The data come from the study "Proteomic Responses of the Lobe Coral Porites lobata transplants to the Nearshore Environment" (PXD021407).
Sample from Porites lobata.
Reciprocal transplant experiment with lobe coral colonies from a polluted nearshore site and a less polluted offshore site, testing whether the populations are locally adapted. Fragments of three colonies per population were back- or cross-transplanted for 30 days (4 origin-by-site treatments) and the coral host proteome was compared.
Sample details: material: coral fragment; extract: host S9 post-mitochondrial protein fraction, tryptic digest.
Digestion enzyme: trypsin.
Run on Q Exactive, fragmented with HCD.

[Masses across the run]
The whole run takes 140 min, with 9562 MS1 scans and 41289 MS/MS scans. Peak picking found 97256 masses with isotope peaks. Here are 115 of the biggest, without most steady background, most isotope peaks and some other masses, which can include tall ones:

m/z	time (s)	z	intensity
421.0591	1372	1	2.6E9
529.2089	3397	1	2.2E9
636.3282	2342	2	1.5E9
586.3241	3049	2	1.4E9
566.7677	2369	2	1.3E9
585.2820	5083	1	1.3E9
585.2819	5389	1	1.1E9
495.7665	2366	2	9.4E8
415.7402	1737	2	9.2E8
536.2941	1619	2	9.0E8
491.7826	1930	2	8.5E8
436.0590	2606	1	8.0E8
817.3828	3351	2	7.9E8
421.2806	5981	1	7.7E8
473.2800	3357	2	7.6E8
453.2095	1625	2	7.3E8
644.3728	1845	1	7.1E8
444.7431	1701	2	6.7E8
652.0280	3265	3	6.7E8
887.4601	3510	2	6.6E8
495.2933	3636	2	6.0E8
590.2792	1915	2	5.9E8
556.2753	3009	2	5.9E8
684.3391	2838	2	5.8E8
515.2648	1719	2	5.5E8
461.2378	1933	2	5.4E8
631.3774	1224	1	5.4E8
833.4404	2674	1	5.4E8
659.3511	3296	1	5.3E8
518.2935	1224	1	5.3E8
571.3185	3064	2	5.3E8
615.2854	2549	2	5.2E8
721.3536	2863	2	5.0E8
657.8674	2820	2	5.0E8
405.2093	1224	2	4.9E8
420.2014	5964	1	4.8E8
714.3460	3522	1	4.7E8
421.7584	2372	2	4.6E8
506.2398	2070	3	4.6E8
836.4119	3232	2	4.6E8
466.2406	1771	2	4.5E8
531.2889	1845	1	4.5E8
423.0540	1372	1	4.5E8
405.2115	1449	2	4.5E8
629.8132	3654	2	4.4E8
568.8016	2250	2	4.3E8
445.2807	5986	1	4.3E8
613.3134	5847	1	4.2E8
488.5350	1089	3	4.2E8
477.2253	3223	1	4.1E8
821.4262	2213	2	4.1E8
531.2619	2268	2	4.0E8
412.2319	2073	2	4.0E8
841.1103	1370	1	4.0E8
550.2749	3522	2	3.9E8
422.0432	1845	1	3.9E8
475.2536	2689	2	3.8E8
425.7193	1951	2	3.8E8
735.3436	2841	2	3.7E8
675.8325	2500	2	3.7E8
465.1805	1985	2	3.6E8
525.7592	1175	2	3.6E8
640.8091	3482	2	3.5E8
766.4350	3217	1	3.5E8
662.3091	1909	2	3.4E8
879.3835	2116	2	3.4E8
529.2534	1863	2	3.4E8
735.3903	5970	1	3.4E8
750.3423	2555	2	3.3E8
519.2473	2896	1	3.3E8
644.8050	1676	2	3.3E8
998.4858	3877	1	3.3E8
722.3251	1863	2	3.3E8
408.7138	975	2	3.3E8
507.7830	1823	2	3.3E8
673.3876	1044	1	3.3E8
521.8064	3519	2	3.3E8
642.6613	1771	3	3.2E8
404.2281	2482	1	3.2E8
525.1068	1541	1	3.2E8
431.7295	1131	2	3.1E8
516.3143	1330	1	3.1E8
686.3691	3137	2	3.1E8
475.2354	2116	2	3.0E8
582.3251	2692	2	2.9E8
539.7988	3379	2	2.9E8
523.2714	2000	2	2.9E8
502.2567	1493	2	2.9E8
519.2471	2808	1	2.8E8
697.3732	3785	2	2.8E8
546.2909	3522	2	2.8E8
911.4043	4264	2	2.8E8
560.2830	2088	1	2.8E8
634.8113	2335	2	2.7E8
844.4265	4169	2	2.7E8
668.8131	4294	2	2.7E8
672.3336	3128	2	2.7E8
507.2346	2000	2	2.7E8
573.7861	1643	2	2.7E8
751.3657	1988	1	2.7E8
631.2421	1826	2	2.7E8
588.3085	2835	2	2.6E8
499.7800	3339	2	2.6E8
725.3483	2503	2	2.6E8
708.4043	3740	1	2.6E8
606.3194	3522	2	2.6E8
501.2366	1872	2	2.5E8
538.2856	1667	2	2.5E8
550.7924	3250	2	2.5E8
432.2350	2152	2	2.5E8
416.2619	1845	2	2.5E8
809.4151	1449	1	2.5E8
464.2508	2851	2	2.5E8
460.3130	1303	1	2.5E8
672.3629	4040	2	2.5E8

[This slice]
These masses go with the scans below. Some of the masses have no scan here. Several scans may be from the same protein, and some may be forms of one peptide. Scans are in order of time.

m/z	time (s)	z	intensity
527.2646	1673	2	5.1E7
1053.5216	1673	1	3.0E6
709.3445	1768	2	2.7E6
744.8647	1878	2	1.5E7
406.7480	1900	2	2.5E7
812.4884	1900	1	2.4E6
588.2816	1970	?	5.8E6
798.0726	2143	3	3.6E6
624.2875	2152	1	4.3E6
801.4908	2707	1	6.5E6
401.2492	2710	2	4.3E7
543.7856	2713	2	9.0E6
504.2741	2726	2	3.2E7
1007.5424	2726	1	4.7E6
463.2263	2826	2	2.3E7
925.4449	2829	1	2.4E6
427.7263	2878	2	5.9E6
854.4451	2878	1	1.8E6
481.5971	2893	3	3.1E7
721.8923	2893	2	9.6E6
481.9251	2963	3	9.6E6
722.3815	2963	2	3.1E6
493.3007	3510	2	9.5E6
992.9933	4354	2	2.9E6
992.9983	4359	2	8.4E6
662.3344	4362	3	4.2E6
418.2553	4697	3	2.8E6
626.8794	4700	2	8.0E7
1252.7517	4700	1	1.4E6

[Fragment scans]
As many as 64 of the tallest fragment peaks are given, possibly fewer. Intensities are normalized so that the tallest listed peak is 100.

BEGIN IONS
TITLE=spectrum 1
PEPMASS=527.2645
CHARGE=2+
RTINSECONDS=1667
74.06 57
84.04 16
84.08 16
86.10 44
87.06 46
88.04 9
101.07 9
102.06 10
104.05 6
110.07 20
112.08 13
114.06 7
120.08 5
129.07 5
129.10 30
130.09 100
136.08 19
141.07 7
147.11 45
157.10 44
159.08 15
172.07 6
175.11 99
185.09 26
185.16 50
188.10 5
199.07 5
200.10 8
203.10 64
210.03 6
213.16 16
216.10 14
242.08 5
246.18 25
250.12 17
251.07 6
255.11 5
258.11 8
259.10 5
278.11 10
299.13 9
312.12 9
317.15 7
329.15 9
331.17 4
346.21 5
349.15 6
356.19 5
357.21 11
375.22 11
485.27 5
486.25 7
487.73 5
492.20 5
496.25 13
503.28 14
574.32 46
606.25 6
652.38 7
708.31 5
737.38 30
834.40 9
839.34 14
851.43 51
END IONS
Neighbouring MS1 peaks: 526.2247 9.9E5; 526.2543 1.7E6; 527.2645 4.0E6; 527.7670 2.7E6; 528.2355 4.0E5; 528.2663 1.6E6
Proposed sequence: TTNYAQEVK 99%
Source protein: Enoyl reductase (ER) domain-containing protein (PLOB_00011468, A0ABN8QZ56)
Matched peaks: 130.09: y1-NH3, 175.11: a2, 203.10: b2, 74.06: a1, 851.43: y7, 87.06: immonium N, 574.32: y5, 147.11: y1, 129.10: y1-H2O, 737.38: y6, 185.09: b2-H2O, 246.18: y2, 136.08: immonium Y, 250.12: int(NY-CO), 84.04: immonium E-H2O, 84.08: immonium K-NH3, 216.10: int(TN), 503.28: y4, 357.21: y3-H2O, 375.22: y3, 102.06: immonium E, 278.11: int(NY), 299.13: b3-H2O, 834.40: y7-NH3, 329.15: int(AQE), 101.07: immonium Q, 258.11: int(QE), 200.10: int(AQ), 317.15: b3, 486.25: y4-NH3, 349.15: int(NYA), 188.10: int(TN-CO), 485.27: y4-H2O, 492.20: int(YAQE)

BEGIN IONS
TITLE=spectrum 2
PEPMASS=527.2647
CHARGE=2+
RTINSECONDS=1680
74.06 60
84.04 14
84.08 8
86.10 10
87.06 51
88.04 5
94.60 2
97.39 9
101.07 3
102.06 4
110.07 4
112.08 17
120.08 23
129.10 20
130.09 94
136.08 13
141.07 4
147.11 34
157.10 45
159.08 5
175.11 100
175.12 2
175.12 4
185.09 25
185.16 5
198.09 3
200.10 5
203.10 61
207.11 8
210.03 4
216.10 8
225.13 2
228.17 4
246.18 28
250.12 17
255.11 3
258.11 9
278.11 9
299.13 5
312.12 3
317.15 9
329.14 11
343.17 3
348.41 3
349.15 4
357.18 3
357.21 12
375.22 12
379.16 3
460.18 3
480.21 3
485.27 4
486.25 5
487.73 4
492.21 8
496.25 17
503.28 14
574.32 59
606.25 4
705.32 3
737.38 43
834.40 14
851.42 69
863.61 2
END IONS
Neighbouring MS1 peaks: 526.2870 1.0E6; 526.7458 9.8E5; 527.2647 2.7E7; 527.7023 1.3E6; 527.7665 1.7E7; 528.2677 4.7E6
Same precursor as scan 1 and at about the same time. Recurring here: that scan's b3, y1, y2, y3, y4, y5, y6 and y7.
Proposed sequence: TTNYAQEVK 99%
Source protein: Enoyl reductase (ER) domain-containing protein (PLOB_00011468, A0ABN8QZ56)
Matched peaks: 175.11: a2, 130.09: y1-NH3, 851.42: y7, 203.10: b2, 74.06: a1, 574.32: y5, 87.06: immonium N, 737.38: y6, 147.11: y1, 246.18: y2, 185.09: b2-H2O, 129.10: y1-H2O, 250.12: int(NY-CO), 84.04: immonium E-H2O, 834.40: y7-NH3, 503.28: y4, 136.08: immonium Y, 375.22: y3, 357.21: y3-H2O, 329.14: int(AQE), 278.11: int(NY), 317.15: b3, 258.11: int(QE), 216.10: int(TN), 492.21: int(YAQE), 84.08: immonium K-NH3, 200.10: int(AQ), 299.13: b3-H2O, 486.25: y4-NH3, 485.27: y4-H2O, 228.17: y2-H2O, 349.15: int(NYA), 102.06: immonium E, 357.18: int(QEV), 198.09: int(TN-H2O), 101.07: immonium Q, 480.21: b4, 379.16: int(TNY)

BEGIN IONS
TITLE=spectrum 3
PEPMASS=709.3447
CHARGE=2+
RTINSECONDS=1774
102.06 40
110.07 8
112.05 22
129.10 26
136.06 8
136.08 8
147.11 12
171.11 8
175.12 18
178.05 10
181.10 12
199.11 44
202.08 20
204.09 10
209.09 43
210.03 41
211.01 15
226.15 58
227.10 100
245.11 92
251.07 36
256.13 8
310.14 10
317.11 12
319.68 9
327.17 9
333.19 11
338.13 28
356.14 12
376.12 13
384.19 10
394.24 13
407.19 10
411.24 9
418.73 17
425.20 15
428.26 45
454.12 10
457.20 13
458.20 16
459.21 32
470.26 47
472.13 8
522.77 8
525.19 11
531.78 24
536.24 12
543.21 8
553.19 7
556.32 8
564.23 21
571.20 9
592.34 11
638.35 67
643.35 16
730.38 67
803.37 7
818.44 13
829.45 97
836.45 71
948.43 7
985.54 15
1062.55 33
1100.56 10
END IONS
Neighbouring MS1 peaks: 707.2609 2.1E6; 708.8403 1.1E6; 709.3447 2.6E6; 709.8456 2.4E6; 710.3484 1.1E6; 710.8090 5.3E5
Proposed sequence: EPEPEPTPAPKPE 99%
Source protein: Enoyl reductase (ER) domain-containing protein (PLOB_00011468, A0ABN8QZ56)
Matched peaks: 227.10: b2, 245.11: y2, 836.45: y8, 638.35: y6, 226.15: int(PK), 470.26: y4, 199.11: a2, 209.09: b2-H2O, 102.06: a1, 1062.55: y10, 338.13: b3-H2O, 531.78: y10++, 564.23: b5-H2O, 418.73: y8++, 425.20: int(PEPT), 394.24: int(PAPK), 818.44: y8-H2O, 356.14: b3, 592.34: int(PTPAPK), 319.68: y6++, 522.77: y10-H2O++, 948.43: b9

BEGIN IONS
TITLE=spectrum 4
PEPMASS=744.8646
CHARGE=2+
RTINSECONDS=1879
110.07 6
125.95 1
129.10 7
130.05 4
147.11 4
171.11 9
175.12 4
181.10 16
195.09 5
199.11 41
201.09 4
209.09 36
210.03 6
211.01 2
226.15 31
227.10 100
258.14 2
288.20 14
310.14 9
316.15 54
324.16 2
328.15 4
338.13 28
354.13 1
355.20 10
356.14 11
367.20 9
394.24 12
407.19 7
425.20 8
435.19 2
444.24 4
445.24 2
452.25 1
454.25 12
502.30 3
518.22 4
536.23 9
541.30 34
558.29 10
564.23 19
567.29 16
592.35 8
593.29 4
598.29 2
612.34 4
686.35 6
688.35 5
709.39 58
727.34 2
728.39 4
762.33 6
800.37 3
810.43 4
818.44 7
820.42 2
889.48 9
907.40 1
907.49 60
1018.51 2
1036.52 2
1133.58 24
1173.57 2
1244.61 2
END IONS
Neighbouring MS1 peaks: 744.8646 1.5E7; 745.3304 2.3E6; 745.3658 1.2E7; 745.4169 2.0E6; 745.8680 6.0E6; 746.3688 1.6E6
Relative to scan 3, this peptide measures about 71.04 Da heavier. The peaks in common include scan 3's b2 and b3. Moved by the same mass, divided by the ion's charge: that scan's y2 to 316.15 (y3 here), y4 to 541.30 (y5 here), y6 to 709.39 (y7 here), y6++ to 355.20 (y7++ here), y8 to 907.49 (y9 here).
Proposed sequence: EPEPEPTPAPKPEA 99%
Source protein: Enoyl reductase (ER) domain-containing protein (PLOB_00011468, A0ABN8QZ56)
Matched peaks: 227.10: b2, 907.49: y9, 709.39: y7, 316.15: y3, 199.11: a2, 209.09: b2-H2O, 541.30: y5, 226.15: int(PK), 338.13: b3-H2O, 1133.58: y11, 564.23: b5-H2O, 567.29: y11++, 394.24: int(PAPK), 454.25: y9++, 356.14: b3, 355.20: y7++, 558.29: y11-H2O++, 367.20: int(PTPA), 889.48: y9-H2O, 425.20: int(PEPT), 592.35: int(PTPAPK), 762.33: b7-H2O, 810.43: y8, 201.09: y2-H2O, 593.29: int(PEPTPA), 444.24: y4, 328.15: a3, 612.34: y6, 435.19: b4-H2O, 1018.51: y10-H2O, 324.16: int(PEP), 1036.52: y10, 445.24: y9-H2O++, 1244.61: y12-H2O, 1173.57: b11, 452.25: int(PKPE)

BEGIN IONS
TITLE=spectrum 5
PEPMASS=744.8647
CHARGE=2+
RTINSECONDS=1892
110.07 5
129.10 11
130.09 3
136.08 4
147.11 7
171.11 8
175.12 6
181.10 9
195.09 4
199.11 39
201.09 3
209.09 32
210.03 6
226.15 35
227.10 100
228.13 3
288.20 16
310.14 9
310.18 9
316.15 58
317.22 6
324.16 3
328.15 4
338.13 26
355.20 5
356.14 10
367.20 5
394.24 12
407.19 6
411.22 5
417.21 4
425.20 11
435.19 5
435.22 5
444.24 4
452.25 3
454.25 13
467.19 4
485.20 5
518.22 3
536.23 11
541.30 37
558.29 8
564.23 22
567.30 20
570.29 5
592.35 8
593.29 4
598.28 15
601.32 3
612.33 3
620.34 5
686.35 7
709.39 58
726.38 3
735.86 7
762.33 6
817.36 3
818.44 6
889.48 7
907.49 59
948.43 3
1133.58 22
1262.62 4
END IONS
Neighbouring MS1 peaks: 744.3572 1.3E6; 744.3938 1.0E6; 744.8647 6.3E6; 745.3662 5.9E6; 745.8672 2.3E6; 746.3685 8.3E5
The same precursor as scan 4 and at about the same time. Shared peaks include that scan's y5, y6, y7, y7++, y9, y9++, y11 and y11++.
Proposed sequence: EPEPEPTPAPKPEA 99%
Source protein: Enoyl reductase (ER) domain-containing protein (PLOB_00011468, A0ABN8QZ56)
Matched peaks: 227.10: b2, 907.49: y9, 709.39: y7, 316.15: y3, 199.11: a2, 541.30: y5, 226.15: int(PK), 209.09: b2-H2O, 338.13: b3-H2O, 1133.58: y11, 564.23: b5-H2O, 567.30: y11++, 454.25: y9++, 394.24: int(PAPK), 425.20: int(PEPT), 356.14: b3, 558.29: y11-H2O++, 592.35: int(PTPAPK), 889.48: y9-H2O, 735.86: prec-H2O++, 762.33: b7-H2O, 367.20: int(PTPA), 355.20: y7++, 435.19: b4-H2O, 620.34: int(PAPKPE), 444.24: y4, 1262.62: y12, 593.29: int(PEPTPA), 328.15: a3, 948.43: b9, 324.16: int(PEP), 612.33: y6, 201.09: y2-H2O, 452.25: int(PKPE)

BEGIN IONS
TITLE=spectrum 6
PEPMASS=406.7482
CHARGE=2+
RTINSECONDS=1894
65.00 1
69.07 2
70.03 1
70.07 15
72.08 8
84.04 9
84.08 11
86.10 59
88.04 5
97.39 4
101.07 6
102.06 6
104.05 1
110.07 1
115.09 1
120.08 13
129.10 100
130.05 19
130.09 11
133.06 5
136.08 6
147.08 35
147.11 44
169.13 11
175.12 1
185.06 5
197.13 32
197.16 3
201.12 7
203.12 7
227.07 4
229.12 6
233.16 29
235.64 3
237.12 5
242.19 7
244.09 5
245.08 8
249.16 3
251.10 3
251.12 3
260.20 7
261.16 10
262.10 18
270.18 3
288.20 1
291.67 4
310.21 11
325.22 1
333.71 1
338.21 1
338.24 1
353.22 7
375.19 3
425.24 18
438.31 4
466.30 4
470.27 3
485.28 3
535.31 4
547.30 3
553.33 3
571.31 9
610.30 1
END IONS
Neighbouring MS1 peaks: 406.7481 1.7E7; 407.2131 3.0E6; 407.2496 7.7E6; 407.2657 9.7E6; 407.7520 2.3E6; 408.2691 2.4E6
Proposed sequence: IKPVIDQ 90%
Source protein: Enoyl reductase (ER) domain-containing protein (PLOB_00011468, A0ABN8QZ56)
Matched peaks: 86.10: immonium L/I, 147.08: y1, 130.05: y1-NH3, 425.24: int(PVID), 262.10: y2, 70.07: immonium P, 84.08: immonium K-NH3, 310.21: int(PVI), 571.31: y5, 84.04: immonium Q-NH3, 245.08: y2-NH3, 72.08: immonium V, 242.19: b2, 101.07: immonium Q, 244.09: y2-H2O, 88.04: immonium D, 438.31: b4, 375.19: y3, 325.22: int(KPV), 333.71: b6++

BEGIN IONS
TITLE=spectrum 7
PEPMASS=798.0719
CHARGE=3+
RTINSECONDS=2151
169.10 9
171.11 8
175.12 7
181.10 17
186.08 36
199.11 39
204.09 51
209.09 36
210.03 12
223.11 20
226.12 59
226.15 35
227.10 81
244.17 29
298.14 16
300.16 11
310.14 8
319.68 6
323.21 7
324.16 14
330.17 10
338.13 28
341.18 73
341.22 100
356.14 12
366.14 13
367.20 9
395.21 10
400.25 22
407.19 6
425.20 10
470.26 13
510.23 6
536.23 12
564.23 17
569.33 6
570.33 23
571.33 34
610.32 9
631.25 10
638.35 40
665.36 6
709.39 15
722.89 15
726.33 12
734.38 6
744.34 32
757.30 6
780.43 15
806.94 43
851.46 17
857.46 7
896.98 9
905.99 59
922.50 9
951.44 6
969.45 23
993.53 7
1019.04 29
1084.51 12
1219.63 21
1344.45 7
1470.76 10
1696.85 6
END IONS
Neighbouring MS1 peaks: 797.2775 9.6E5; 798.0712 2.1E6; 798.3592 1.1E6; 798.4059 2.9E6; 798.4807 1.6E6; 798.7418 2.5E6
Against scan 5, the neutral mass is about 903.48 Da heavier. The peaks in common include scan 5's b2 and b3. Moved by the same mass, divided by the ion's charge: scan 5's y3 to 1219.63 (y13 here), y7++ to 806.94 (y17++ here), y9++ to 905.99 (y19++ here), y11++ to 1019.04 (y21++ here).
Proposed sequence: EPEPEPTPAPKPEAAAAAPAEPPK 99%
Source protein: Enoyl reductase (ER) domain-containing protein (PLOB_00011468, A0ABN8QZ56)
Matched peaks: 341.22: y3, 227.10: b2, 905.99: y19++, 806.94: y17++, 638.35: y6, 199.11: a2, 209.09: b2-H2O, 226.15: y2-H2O, 1019.04: y21++, 244.17: y2, 338.13: b3-H2O, 1219.63: y13, 851.46: y9, 564.23: b5-H2O, 298.14: int(PEA), 780.43: y8, 722.89: y15++, 709.39: y7, 324.16: int(PEP), 470.26: y4, 356.14: b3, 425.20: int(PEPT), 367.20: int(PTPA), 169.10: int(PA), 610.32: y13++, 896.98: y19-H2O++, 922.50: y10, 171.11: y3++, 993.53: y11, 323.21: y3-H2O, 857.46: y18++, 319.68: y6++, 665.36: y14-H2O++

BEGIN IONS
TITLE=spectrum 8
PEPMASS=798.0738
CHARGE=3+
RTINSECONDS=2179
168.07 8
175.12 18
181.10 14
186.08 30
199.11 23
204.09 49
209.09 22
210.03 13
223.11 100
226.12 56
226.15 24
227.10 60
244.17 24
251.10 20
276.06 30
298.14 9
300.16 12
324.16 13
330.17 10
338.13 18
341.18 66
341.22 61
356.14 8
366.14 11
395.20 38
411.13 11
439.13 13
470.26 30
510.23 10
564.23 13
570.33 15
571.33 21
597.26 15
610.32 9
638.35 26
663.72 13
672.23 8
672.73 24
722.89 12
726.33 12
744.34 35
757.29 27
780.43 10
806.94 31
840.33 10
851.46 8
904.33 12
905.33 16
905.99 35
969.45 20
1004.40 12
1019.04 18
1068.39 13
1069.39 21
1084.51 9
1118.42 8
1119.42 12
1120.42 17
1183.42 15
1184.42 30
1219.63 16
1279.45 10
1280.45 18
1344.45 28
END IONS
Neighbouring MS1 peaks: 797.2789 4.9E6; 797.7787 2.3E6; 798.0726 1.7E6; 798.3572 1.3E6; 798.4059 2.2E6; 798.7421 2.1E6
Same precursor as scan 7 and at about the same time. Recurring here: that scan's y8, y9, y13, y13++, y15++, y17++, y19++ and y21++.
Proposed sequence: EPEPEPTPAPKPEAAAAAPAEPPK 99%
Source protein: Enoyl reductase (ER) domain-containing protein (PLOB_00011468, A0ABN8QZ56)
Matched peaks: 341.22: y3, 227.10: b2, 905.99: y19++, 806.94: y17++, 470.26: y4, 638.35: y6, 244.17: y2, 226.15: y2-H2O, 199.11: a2, 209.09: b2-H2O, 1019.04: y21++, 338.13: b3-H2O, 1219.63: y13, 564.23: b5-H2O, 324.16: int(PEP), 722.89: y15++, 780.43: y8, 610.32: y13++, 298.14: int(PEA), 851.46: y9, 356.14: b3

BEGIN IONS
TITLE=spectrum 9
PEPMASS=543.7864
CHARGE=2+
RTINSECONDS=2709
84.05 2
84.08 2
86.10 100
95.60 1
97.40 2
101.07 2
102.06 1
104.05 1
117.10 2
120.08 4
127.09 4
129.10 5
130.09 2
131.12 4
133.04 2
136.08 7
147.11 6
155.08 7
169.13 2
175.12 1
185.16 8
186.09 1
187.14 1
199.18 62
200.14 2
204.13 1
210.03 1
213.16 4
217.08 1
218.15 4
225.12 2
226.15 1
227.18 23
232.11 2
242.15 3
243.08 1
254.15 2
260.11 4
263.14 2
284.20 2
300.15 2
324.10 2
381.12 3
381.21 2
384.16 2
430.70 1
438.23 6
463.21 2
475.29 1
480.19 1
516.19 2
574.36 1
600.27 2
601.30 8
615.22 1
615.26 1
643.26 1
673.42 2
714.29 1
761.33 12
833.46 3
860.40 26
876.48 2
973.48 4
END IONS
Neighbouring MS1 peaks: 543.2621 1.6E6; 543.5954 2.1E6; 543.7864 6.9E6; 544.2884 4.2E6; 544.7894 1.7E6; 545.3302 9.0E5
Proposed sequence: IIVC[Carbamidomethyl]YGYAK 99%
Source protein: Enoyl reductase (ER) domain-containing protein (PLOB_00011468, A0ABN8QZ56)
Matched peaks: 86.10: immonium L/I, 199.18: a2, 860.40: y7, 227.18: b2, 761.33: y6, 601.30: y5, 185.16: int(IV-CO), 136.08: immonium Y, 438.23: y4, 147.11: y1, 129.10: y1-H2O, 260.11: int(VC[Carbamidomethyl]), 973.48: y8, 218.15: y2, 213.16: int(IV), 381.12: int(C[Carbamidomethyl]YG), 84.08: immonium K-NH3, 381.21: y3, 232.11: int(VC[Carbamidomethyl]-CO), 200.14: y2-H2O, 384.16: int(YGY), 130.09: y1-NH3, 133.04: immonium C(cam), 324.10: int(C[Carbamidomethyl]Y), 480.19: int(VC[Carbamidomethyl]YG), 430.70: y7++

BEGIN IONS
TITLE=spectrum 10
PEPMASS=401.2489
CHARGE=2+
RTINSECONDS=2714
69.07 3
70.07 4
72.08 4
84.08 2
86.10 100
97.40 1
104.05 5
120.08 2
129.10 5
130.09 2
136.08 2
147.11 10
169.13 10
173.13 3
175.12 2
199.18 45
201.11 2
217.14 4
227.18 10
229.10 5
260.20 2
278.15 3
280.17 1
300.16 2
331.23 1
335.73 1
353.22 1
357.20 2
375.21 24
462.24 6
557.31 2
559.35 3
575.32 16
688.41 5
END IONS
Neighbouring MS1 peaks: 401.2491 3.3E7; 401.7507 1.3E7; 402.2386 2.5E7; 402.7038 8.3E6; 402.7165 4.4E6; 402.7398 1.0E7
Proposed sequence: IILSPMK 99%
Source protein: Enoyl reductase (ER) domain-containing protein (PLOB_00011468, A0ABN8QZ56)
Matched peaks: 86.10: immonium L/I, 199.18: a2, 375.21: y3, 575.32: y5, 147.11: y1, 227.18: b2, 462.24: y4, 104.05: immonium M, 688.41: y6, 229.10: int(PM), 129.10: y1-H2O, 70.07: immonium P, 278.15: y2, 557.31: y5-H2O, 130.09: y1-NH3, 357.20: y3-H2O, 201.11: int(PM-CO), 84.08: immonium K-NH3

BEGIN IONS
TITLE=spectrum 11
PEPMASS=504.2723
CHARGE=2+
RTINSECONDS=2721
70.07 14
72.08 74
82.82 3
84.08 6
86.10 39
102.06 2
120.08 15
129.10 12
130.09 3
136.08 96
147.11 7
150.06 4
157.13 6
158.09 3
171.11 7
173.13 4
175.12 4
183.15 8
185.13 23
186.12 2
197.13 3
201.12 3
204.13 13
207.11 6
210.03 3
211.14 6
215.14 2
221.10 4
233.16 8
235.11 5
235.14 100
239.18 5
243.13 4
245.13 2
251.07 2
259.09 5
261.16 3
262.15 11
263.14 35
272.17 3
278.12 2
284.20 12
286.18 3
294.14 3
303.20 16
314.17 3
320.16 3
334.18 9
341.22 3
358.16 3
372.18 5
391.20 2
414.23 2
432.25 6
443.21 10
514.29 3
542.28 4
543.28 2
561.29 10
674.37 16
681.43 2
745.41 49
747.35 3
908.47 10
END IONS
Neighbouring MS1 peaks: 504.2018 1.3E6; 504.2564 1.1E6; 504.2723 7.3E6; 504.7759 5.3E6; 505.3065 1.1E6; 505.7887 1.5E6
Proposed sequence: VYALEEVGK 99%
Source protein: Enoyl reductase (ER) domain-containing protein (PLOB_00011468, A0ABN8QZ56)
Matched peaks: 235.14: a2, 136.08: immonium Y, 72.08: immonium V, 745.41: y7, 86.10: immonium L/I, 263.14: b2, 185.13: int(AL), 303.20: y3, 674.37: y6, 204.13: y2, 129.10: y1-H2O, 443.21: int(ALEE), 561.29: y5, 908.47: y8, 334.18: b3, 147.11: y1, 84.08: immonium K-NH3, 207.11: int(YA-CO), 432.25: y4, 157.13: int(AL-CO), 259.09: int(EE), 372.18: int(LEE), 235.11: int(YA), 243.13: int(LE), 286.18: y3-NH3, 314.17: int(ALE), 358.16: int(EEV), 130.09: y1-NH3, 414.23: y4-H2O, 245.13: b2-H2O, 186.12: y2-H2O, 102.06: immonium E, 215.14: int(LE-CO), 543.28: y5-H2O

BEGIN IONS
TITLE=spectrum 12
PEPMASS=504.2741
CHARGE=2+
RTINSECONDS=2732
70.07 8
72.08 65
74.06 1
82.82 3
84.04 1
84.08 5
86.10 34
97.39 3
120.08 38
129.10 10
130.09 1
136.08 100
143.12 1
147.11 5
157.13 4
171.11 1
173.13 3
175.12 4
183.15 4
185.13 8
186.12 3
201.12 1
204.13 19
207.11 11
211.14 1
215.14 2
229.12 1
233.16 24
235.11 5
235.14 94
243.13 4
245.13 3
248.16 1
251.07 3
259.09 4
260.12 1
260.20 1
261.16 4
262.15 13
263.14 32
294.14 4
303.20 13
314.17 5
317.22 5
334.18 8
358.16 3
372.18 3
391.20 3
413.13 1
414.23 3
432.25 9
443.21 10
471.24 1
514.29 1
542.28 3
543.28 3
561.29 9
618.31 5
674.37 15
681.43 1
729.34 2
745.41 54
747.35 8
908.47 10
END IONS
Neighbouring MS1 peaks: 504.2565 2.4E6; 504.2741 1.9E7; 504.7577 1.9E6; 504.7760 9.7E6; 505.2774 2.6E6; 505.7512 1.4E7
Same precursor as scan 11 and at about the same time. The peaks in common include that scan's y1, y2, y3, y4, y5, y6, y7 and y8.
Proposed sequence: VYALEEVGK 99%
Source protein: Enoyl reductase (ER) domain-containing protein (PLOB_00011468, A0ABN8QZ56)
Matched peaks: 136.08: immonium Y, 235.14: a2, 72.08: immonium V, 745.41: y7, 86.10: immonium L/I, 263.14: b2, 204.13: y2, 674.37: y6, 303.20: y3, 207.11: int(YA-CO), 129.10: y1-H2O, 908.47: y8, 443.21: int(ALEE), 561.29: y5, 432.25: y4, 185.13: int(AL), 334.18: b3, 235.11: int(YA), 147.11: y1, 84.08: immonium K-NH3, 314.17: int(ALE), 157.13: int(AL-CO), 259.09: int(EE), 243.13: int(LE), 245.13: b2-H2O, 186.12: y2-H2O, 543.28: y5-H2O, 372.18: int(LEE), 358.16: int(EEV), 414.23: y4-H2O, 215.14: int(LE-CO), 130.09: y1-NH3, 229.12: int(EV), 84.04: immonium E-H2O, 201.12: int(EV-CO), 471.24: int(LEEV)

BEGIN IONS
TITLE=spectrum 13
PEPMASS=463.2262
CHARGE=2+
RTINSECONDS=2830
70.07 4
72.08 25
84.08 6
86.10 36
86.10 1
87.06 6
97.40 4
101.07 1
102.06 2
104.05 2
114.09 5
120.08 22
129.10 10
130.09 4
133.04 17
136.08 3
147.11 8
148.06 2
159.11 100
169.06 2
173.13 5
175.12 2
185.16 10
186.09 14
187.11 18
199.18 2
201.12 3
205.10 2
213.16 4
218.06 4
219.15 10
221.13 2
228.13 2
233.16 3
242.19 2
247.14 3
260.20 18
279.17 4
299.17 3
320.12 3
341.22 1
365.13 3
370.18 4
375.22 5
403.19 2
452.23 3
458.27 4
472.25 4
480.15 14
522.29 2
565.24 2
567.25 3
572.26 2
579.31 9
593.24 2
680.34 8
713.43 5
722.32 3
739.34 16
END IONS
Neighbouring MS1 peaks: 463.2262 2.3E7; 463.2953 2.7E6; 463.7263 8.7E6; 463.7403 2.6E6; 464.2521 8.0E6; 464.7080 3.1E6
Proposed sequence: SVC[Carbamidomethyl]GFDLK 99%
Source protein: Enoyl reductase (ER) domain-containing protein (PLOB_00011468, A0ABN8QZ56)
Matched peaks: 159.11: a2, 86.10: immonium L/I, 72.08: immonium V, 120.08: immonium F, 187.11: b2, 260.20: y2, 133.04: immonium C(cam), 739.34: y6, 480.15: int(C[Carbamidomethyl]GFD), 129.10: y1-H2O, 579.31: y5, 147.11: y1, 84.08: immonium K-NH3, 375.22: y3, 218.06: int(C[Carbamidomethyl]G), 370.18: y6++, 130.09: y1-NH3, 365.13: int(C[Carbamidomethyl]GF), 320.12: int(GFD), 722.32: y6-NH3, 242.19: y2-H2O, 205.10: int(GF), 522.29: y4

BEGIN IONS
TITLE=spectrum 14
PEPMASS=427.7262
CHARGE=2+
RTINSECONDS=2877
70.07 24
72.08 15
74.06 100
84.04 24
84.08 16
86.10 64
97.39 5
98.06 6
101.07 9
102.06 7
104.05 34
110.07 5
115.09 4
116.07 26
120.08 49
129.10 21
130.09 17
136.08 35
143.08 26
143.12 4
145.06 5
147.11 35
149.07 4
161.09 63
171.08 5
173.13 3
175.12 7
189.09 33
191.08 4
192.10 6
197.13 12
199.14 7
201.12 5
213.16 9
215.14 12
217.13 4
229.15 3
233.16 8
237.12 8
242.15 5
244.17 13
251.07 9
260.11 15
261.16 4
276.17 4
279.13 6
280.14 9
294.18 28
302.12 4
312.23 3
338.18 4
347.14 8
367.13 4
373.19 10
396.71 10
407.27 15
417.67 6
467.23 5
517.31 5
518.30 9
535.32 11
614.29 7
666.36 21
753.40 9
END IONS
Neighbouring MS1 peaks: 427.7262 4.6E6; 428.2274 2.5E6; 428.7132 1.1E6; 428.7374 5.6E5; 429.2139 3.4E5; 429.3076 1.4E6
Proposed sequence: TSMQLFK 99%
Source protein: Enoyl reductase (ER) domain-containing protein (PLOB_00011468, A0ABN8QZ56)
Matched peaks: 74.06: a1, 86.10: immonium L/I, 161.09: a2, 120.08: immonium F, 147.11: y1, 104.05: immonium M, 189.09: b2, 294.18: y2, 84.04: immonium Q-NH3, 666.36: y5, 129.10: y1-H2O, 130.09: y1-NH3, 84.08: immonium K-NH3, 260.11: int(MQ), 407.27: y3, 535.32: y4, 373.19: int(MQL), 101.07: immonium Q, 518.30: y4-NH3, 753.40: y6, 347.14: int(SMQ), 233.16: int(LF-CO), 171.08: b2-H2O, 517.31: y4-H2O, 242.15: int(QL), 302.12: b3-H2O, 261.16: int(LF), 276.17: y2-H2O

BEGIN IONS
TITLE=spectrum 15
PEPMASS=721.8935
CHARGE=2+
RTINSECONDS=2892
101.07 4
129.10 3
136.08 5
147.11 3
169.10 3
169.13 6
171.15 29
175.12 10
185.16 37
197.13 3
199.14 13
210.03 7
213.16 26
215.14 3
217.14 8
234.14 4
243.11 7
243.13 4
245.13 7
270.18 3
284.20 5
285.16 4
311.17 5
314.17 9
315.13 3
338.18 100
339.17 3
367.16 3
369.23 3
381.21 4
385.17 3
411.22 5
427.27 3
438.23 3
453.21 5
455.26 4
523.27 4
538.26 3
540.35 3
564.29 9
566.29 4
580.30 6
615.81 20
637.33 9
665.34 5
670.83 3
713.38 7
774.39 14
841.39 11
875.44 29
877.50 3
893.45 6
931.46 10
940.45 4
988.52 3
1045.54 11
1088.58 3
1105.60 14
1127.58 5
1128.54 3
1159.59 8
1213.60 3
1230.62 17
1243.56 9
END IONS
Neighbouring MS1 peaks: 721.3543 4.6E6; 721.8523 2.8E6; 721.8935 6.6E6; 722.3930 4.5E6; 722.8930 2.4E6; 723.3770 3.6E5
Proposed sequence: IVANGITHAIDYR 99%
Source protein: Enoyl reductase (ER) domain-containing protein (PLOB_00011468, A0ABN8QZ56)
Matched peaks: 338.18: y2, 185.16: a2, 875.44: y7, 213.16: b2, 615.81: y11++, 1230.62: y11, 774.39: y6, 1105.60: b11, 1045.54: y9, 175.12: y1, 637.33: y5, 1159.59: y10, 243.11: int(ANG), 713.38: prec-NH3++, 580.30: y10++, 284.20: b3, 665.34: y12++, 136.08: immonium Y, 453.21: y3, 381.21: b4-NH3, 523.27: y9++, 285.16: int(VAN), 566.29: y4, 455.26: b5, 988.52: y8, 197.13: int(IT-H2O), 1088.58: b11-NH3, 1213.60: y11-NH3, 438.23: b5-NH3, 215.14: int(IT), 427.27: a5

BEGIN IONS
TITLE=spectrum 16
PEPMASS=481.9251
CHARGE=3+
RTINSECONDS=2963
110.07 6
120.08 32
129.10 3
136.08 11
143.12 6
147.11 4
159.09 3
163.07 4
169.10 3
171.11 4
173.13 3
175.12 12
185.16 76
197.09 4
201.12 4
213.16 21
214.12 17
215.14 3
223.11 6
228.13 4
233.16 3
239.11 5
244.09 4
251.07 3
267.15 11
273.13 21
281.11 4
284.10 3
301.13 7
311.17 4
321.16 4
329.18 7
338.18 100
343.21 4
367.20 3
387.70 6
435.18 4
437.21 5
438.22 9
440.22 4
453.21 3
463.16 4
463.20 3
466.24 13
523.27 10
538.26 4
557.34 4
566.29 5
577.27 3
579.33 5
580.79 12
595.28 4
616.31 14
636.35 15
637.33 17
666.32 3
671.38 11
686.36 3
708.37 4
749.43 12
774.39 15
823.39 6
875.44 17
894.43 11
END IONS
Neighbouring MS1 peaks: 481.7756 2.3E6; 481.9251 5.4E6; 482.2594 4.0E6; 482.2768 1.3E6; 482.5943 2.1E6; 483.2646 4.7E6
Relative to scan 15, this peptide measures about 0.98 Da heavier. The peaks in common include that scan's y1, y2, y3, y4, y5, y6, y7 and y9++. Shifted by that mass, divided by the ion's charge: that scan's y10++ to 580.79, y11++ to 616.31.
Proposed sequence: IVAN[Deamidated]GITHAIDYR 99%
Source protein: Enoyl reductase (ER) domain-containing protein (PLOB_00011468, A0ABN8QZ56)
Matched peaks: 338.18: y2, 185.16: a2, 213.16: b2, 875.44: y7, 637.33: y5, 774.39: y6, 616.31: y11++, 580.79: y10++, 175.12: y1, 136.08: immonium Y, 523.27: y9++, 438.22: y7++, 387.70: y6++, 110.07: immonium H, 143.12: int(VA-CO), 437.21: int(HAID), 566.29: y4, 239.11: int(TH), 171.11: int(VA), 244.09: int(AN[Deamidated]G), 321.16: y2-NH3, 215.14: int(IT), 453.21: y3

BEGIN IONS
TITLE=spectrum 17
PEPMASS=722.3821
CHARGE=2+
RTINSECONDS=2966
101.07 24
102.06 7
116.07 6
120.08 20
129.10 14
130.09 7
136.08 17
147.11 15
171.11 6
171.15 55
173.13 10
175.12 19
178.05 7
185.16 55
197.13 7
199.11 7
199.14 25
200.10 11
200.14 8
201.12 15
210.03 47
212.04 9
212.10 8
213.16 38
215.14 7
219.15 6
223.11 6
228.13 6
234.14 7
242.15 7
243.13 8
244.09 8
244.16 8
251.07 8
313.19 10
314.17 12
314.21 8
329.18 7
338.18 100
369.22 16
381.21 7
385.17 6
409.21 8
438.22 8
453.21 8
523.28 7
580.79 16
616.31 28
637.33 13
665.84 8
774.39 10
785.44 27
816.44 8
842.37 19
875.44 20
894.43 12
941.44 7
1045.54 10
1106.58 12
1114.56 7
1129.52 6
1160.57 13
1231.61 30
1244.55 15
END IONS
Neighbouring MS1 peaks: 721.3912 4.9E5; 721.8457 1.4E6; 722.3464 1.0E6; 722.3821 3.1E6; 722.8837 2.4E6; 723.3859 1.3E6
Same neutral mass as scan 16, at another charge and at about the same time. Shared peaks include that scan's y3, y5, y6, y7, y7++, y9++, y10++ and y11++.
Proposed sequence: IVAN[Deamidated]GITHAIDYR 99%
Source protein: Enoyl reductase (ER) domain-containing protein (PLOB_00011468, A0ABN8QZ56)
Matched peaks: 338.18: y2, 185.16: a2, 213.16: b2, 1231.61: y11, 616.31: y11++, 875.44: y7, 175.12: y1, 136.08: immonium Y, 580.79: y10++, 1160.57: y10, 637.33: y5, 1106.58: b11, 1045.54: y9, 774.39: y6, 665.84: y12++, 453.21: y3, 438.22: y7++, 244.09: int(AN[Deamidated]G), 215.14: int(IT), 381.21: b4-H2O, 523.28: y9++, 197.13: int(IT-H2O), 171.11: int(VA)

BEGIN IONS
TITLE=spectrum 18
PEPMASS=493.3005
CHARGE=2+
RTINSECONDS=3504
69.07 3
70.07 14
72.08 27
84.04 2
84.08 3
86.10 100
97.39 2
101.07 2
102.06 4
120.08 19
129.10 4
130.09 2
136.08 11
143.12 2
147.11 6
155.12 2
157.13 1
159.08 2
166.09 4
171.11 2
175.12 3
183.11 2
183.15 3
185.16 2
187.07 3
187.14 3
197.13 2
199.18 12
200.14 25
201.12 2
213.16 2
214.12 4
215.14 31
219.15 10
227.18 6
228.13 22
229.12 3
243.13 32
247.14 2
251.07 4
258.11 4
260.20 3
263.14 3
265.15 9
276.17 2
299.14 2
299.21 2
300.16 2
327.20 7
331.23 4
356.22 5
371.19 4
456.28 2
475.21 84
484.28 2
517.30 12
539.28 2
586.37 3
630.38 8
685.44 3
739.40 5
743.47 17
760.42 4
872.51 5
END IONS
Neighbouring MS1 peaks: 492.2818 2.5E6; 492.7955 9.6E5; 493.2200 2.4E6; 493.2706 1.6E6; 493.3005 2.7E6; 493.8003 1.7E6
Proposed sequence: IELIGEALK 99%
Source protein: Enoyl reductase (ER) domain-containing protein (PLOB_00011468, A0ABN8QZ56)
Matched peaks: 86.10: immonium L/I, 243.13: b2, 215.14: a2, 743.47: y7, 517.30: y5, 630.38: y6, 147.11: y1, 872.51: y8, 356.22: b3, 258.11: int(GEA), 102.06: immonium E, 129.10: y1-H2O, 331.23: y3, 371.19: int(IGEA), 84.08: immonium K-NH3, 260.20: y2, 130.09: y1-NH3, 300.16: int(IGE), 84.04: immonium E-H2O

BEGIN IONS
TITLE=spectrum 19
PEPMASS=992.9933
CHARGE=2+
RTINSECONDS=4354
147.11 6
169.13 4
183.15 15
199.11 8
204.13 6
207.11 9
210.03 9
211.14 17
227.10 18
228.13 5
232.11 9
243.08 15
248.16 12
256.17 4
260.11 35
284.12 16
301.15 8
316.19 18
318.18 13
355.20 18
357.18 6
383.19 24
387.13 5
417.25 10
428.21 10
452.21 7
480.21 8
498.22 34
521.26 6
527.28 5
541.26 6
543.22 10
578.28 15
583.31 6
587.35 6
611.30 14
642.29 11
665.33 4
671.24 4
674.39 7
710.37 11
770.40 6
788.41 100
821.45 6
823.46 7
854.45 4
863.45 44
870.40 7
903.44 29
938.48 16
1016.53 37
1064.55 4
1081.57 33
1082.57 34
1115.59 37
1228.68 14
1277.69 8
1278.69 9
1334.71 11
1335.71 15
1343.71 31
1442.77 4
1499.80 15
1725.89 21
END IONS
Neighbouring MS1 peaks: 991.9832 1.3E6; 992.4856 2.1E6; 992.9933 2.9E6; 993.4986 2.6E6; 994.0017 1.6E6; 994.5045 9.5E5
Proposed sequence: VC[Carbamidomethyl]PEGVDIVLDPLGGTDTK 90%
Source protein: Enoyl reductase (ER) domain-containing protein (PLOB_00011468, A0ABN8QZ56)
Matched peaks: 788.41: y8, 863.45: y17++, 1115.59: y11, 1016.53: y10, 260.11: b2, 498.22: int(PEGVD), 1343.71: y13, 903.44: y9, 383.19: int(PEGV), 1725.89: y17, 227.10: int(PE), 211.14: int(PL), 284.12: int(PEG), 183.15: int(PL-CO), 578.28: y6, 1499.80: y15, 611.30: int(PEGVDI), 1228.68: y12, 248.16: y2, 642.29: b6, 543.22: b5, 232.11: a2, 199.11: int(PE-CO), 870.40: b8, 541.26: int(PLGGTD), 147.11: y1, 521.26: y5, 770.40: y8-H2O, 387.13: int(C[Carbamidomethyl]PE), 228.13: int(LGG), 1064.55: b10-H2O, 854.45: y17-H2O++, 1442.77: y14
Another precursor seems to contribute: SFDNGGAGPVPYFSGIVNGK, 2+, precursor 991.99. Ions: 204.13: y2, 318.18: y3, 417.25: y4, 587.35: y6, 674.39: y7, 821.45: y8, 1081.57: y10, 1277.69: y12, 1334.71: y13

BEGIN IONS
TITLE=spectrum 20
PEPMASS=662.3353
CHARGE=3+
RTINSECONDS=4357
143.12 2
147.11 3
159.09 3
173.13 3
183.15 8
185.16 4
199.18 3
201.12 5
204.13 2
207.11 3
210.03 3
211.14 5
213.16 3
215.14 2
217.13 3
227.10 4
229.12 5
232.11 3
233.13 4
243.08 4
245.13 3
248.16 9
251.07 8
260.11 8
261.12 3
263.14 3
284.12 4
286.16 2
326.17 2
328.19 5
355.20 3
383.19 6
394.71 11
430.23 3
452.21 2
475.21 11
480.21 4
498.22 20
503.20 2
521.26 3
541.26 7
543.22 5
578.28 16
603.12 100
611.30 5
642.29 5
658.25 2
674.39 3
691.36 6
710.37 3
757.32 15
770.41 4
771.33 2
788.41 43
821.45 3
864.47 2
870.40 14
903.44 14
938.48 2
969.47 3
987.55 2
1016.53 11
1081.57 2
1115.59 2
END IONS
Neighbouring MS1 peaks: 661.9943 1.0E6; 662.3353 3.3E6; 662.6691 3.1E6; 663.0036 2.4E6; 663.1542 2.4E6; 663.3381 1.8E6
Same neutral mass as scan 19, at another charge and at about the same time. Recurring here: that scan's y1, y2, y5, y6, y8, y9, y10 and y11.
Proposed sequence: VC[Carbamidomethyl]PEGVDIVLDPLGGTDTK 99%
Source protein: Enoyl reductase (ER) domain-containing protein (PLOB_00011468, A0ABN8QZ56)
Matched peaks: 788.41: y8, 498.22: int(PEGVD), 578.28: y6, 757.32: b7, 903.44: y9, 870.40: b8, 394.71: y8++, 1016.53: y10, 248.16: y2, 260.11: b2, 541.26: int(PLGGTD), 383.19: int(PEGV), 691.36: y7, 328.19: int(VDI), 543.22: b5, 611.30: int(PEGVDI), 642.29: b6, 770.41: y8-H2O, 284.12: int(PEG), 147.11: y1, 969.47: b9, 521.26: y5, 232.11: a2, 1115.59: y11, 326.17: int(LDP)

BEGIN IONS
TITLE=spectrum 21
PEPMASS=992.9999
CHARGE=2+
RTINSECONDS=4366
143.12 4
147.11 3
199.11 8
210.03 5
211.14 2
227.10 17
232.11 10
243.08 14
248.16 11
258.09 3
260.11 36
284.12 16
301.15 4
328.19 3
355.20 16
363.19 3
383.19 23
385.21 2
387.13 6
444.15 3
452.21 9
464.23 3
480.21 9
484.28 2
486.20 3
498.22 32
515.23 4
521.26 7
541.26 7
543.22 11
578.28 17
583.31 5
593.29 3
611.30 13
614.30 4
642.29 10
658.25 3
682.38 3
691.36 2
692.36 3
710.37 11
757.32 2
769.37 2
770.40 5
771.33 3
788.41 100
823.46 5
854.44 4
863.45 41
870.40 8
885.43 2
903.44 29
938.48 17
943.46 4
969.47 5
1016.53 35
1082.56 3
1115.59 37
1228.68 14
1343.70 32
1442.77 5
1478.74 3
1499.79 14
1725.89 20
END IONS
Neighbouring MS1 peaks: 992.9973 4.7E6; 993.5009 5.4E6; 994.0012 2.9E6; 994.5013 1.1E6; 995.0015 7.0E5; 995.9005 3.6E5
Same neutral mass as scan 20, in a different charge state and at about the same time. Recurring here: that scan's y2, y5, y6, y7, y8, y9, y10 and y11.
Proposed sequence: VC[Carbamidomethyl]PEGVDIVLDPLGGTDTK 99%
Source protein: Enoyl reductase (ER) domain-containing protein (PLOB_00011468, A0ABN8QZ56)
Matched peaks: 788.41: y8, 863.45: y17++, 1115.59: y11, 260.11: b2, 1016.53: y10, 498.22: int(PEGVD), 1343.70: y13, 903.44: y9, 383.19: int(PEGV), 1725.89: y17, 227.10: int(PE), 578.28: y6, 284.12: int(PEG), 1499.79: y15, 1228.68: y12, 611.30: int(PEGVDI), 248.16: y2, 543.22: b5, 232.11: a2, 642.29: b6, 199.11: int(PE-CO), 870.40: b8, 541.26: int(PLGGTD), 521.26: y5, 387.13: int(C[Carbamidomethyl]PE), 770.40: y8-H2O, 1442.77: y14, 969.47: b9, 943.46: y18++, 515.23: a5, 854.44: y17-H2O++, 614.30: a6, 486.20: b4, 147.11: y1, 1082.56: b10, 363.19: y3, 328.19: int(VDI), 258.09: int(C[Carbamidomethyl]P), 464.23: y4, 444.15: int(C[Carbamidomethyl]PEG), 385.21: int(GVDI), 885.43: y9-H2O, 757.32: b7, 691.36: y7, 211.14: int(PL)

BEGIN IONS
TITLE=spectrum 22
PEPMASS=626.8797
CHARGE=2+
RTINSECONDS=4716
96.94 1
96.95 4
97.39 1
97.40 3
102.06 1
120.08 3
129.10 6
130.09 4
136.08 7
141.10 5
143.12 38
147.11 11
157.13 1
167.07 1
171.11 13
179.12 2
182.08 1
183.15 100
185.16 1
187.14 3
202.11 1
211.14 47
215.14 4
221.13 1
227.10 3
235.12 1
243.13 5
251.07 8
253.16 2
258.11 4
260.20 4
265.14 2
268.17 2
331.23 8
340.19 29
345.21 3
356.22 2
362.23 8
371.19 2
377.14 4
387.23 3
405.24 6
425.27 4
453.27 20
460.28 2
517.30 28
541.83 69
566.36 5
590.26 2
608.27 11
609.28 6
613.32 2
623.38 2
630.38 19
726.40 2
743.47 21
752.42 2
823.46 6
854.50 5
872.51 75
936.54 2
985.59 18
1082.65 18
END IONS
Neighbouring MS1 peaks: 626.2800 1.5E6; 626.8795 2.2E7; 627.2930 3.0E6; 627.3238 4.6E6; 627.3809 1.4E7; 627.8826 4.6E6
Compared with scan 18, this peptide measures about 267.16 Da heavier. Recurring here: scan 18's y1, y2, y3, y5, y6, y7 and y8. Shifted by that mass: that scan's b3 to 623.38 (b6 here).
Proposed sequence: AVPIELIGEALK 99%
Source protein: Enoyl reductase (ER) domain-containing protein (PLOB_00011468, A0ABN8QZ56)
Matched peaks: 183.15: int(PI-CO), 872.51: y8, 541.83: y10++, 211.14: int(PI), 143.12: a2, 340.19: int(PIE), 517.30: y5, 743.47: y7, 453.27: int(PIEL), 630.38: y6, 985.59: y9, 1082.65: y10, 171.11: b2, 147.11: y1, 331.23: y3, 129.10: y1-H2O, 854.50: y8-H2O, 566.36: int(PIELI), 243.13: int(IE), 130.09: y1-NH3, 260.20: y2, 215.14: int(IE-CO), 258.11: int(GEA), 460.28: y4, 268.17: b3, 371.19: int(IGEA), 356.22: int(IEL), 623.38: b6, 102.06: immonium E

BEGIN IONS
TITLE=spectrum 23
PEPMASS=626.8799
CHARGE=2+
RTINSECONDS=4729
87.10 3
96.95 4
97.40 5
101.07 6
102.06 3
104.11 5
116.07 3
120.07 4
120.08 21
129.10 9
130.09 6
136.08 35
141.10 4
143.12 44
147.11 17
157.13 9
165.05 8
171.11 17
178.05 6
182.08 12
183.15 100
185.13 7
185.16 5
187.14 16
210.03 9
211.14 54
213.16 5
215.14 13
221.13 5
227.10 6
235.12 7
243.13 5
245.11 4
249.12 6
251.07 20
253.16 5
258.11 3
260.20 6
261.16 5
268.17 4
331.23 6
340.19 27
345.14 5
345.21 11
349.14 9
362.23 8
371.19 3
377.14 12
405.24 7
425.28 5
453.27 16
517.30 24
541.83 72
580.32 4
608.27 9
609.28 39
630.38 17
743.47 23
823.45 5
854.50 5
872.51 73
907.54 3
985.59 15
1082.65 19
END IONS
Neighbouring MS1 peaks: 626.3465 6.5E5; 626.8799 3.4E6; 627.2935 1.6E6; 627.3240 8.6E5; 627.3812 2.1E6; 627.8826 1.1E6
The same precursor as scan 22 and at about the same time. The peaks in common include that scan's y3, y5, y6, y7, y8, y9, y10 and y10++.
Proposed sequence: AVPIELIGEALK 99%
Source protein: Enoyl reductase (ER) domain-containing protein (PLOB_00011468, A0ABN8QZ56)
Matched peaks: 872.51: y8, 541.83: y10++, 143.12: a2, 340.19: int(PIE), 517.30: y5, 743.47: y7, 1082.65: y10, 630.38: y6, 147.11: y1, 171.11: b2, 453.27: int(PIEL), 985.59: y9, 129.10: y1-H2O, 331.23: y3, 130.09: y1-NH3, 260.20: y2, 854.50: y8-H2O, 268.17: b3, 102.06: immonium E, 371.19: int(IGEA), 258.11: int(GEA)

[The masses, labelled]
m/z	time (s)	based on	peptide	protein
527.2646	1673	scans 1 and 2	TTNYAQEVK	Enoyl reductase (ER) domain-containing protein (A0ABN8QZ56)
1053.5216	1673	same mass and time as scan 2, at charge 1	TTNYAQEVK	Enoyl reductase (ER) domain-containing protein (A0ABN8QZ56)
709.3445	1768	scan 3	EPEPEPTPAPKPE	Enoyl reductase (ER) domain-containing protein (A0ABN8QZ56)
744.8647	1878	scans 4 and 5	EPEPEPTPAPKPEA	Enoyl reductase (ER) domain-containing protein (A0ABN8QZ56)
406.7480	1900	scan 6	IKPVIDQ	Enoyl reductase (ER) domain-containing protein (A0ABN8QZ56)
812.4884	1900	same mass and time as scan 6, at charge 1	IKPVIDQ	Enoyl reductase (ER) domain-containing protein (A0ABN8QZ56)
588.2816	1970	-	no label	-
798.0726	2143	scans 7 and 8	EPEPEPTPAPKPEAAAAAPAEPPK	Enoyl reductase (ER) domain-containing protein (A0ABN8QZ56)
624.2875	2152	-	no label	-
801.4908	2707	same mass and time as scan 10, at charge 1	IILSPMK	Enoyl reductase (ER) domain-containing protein (A0ABN8QZ56)
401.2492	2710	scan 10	IILSPMK	Enoyl reductase (ER) domain-containing protein (A0ABN8QZ56)
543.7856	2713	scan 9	IIVC[Carbamidomethyl]YGYAK	Enoyl reductase (ER) domain-containing protein (A0ABN8QZ56)
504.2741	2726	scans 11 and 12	VYALEEVGK	Enoyl reductase (ER) domain-containing protein (A0ABN8QZ56)
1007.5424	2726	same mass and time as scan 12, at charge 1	VYALEEVGK	Enoyl reductase (ER) domain-containing protein (A0ABN8QZ56)
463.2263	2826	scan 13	SVC[Carbamidomethyl]GFDLK	Enoyl reductase (ER) domain-containing protein (A0ABN8QZ56)
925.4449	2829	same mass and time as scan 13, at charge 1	SVC[Carbamidomethyl]GFDLK	Enoyl reductase (ER) domain-containing protein (A0ABN8QZ56)
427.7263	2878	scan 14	TSMQLFK	Enoyl reductase (ER) domain-containing protein (A0ABN8QZ56)
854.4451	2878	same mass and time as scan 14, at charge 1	TSMQLFK	Enoyl reductase (ER) domain-containing protein (A0ABN8QZ56)
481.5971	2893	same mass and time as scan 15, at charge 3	IVANGITHAIDYR	Enoyl reductase (ER) domain-containing protein (A0ABN8QZ56)
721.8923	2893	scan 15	IVANGITHAIDYR	Enoyl reductase (ER) domain-containing protein (A0ABN8QZ56)
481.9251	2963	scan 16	IVAN[Deamidated]GITHAIDYR	Enoyl reductase (ER) domain-containing protein (A0ABN8QZ56)
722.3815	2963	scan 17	IVAN[Deamidated]GITHAIDYR	Enoyl reductase (ER) domain-containing protein (A0ABN8QZ56)
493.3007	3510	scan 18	IELIGEALK	Enoyl reductase (ER) domain-containing protein (A0ABN8QZ56)
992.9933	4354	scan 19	VC[Carbamidomethyl]PEGVDIVLDPLGGTDTK	Enoyl reductase (ER) domain-containing protein (A0ABN8QZ56)
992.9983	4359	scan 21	VC[Carbamidomethyl]PEGVDIVLDPLGGTDTK	Enoyl reductase (ER) domain-containing protein (A0ABN8QZ56)
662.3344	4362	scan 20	VC[Carbamidomethyl]PEGVDIVLDPLGGTDTK	Enoyl reductase (ER) domain-containing protein (A0ABN8QZ56)
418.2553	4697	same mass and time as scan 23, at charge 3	AVPIELIGEALK	Enoyl reductase (ER) domain-containing protein (A0ABN8QZ56)
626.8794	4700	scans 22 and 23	AVPIELIGEALK	Enoyl reductase (ER) domain-containing protein (A0ABN8QZ56)
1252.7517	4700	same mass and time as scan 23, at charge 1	AVPIELIGEALK	Enoyl reductase (ER) domain-containing protein (A0ABN8QZ56)

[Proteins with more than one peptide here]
- Scans 1, 2, 3, 4, 5, 6, 7, 8, 9, 10, 11, 12, 13, 14, 15, 16, 17, 18, 19, 20, 21, 22 and 23: 14 peptides of Enoyl reductase (ER) domain-containing protein (PLOB_00011468, A0ABN8QZ56). These scans cover residues 218-239, 241-259, 270-278, 300-306, 310-329, 340-355 and 369-399 of its 477 residues.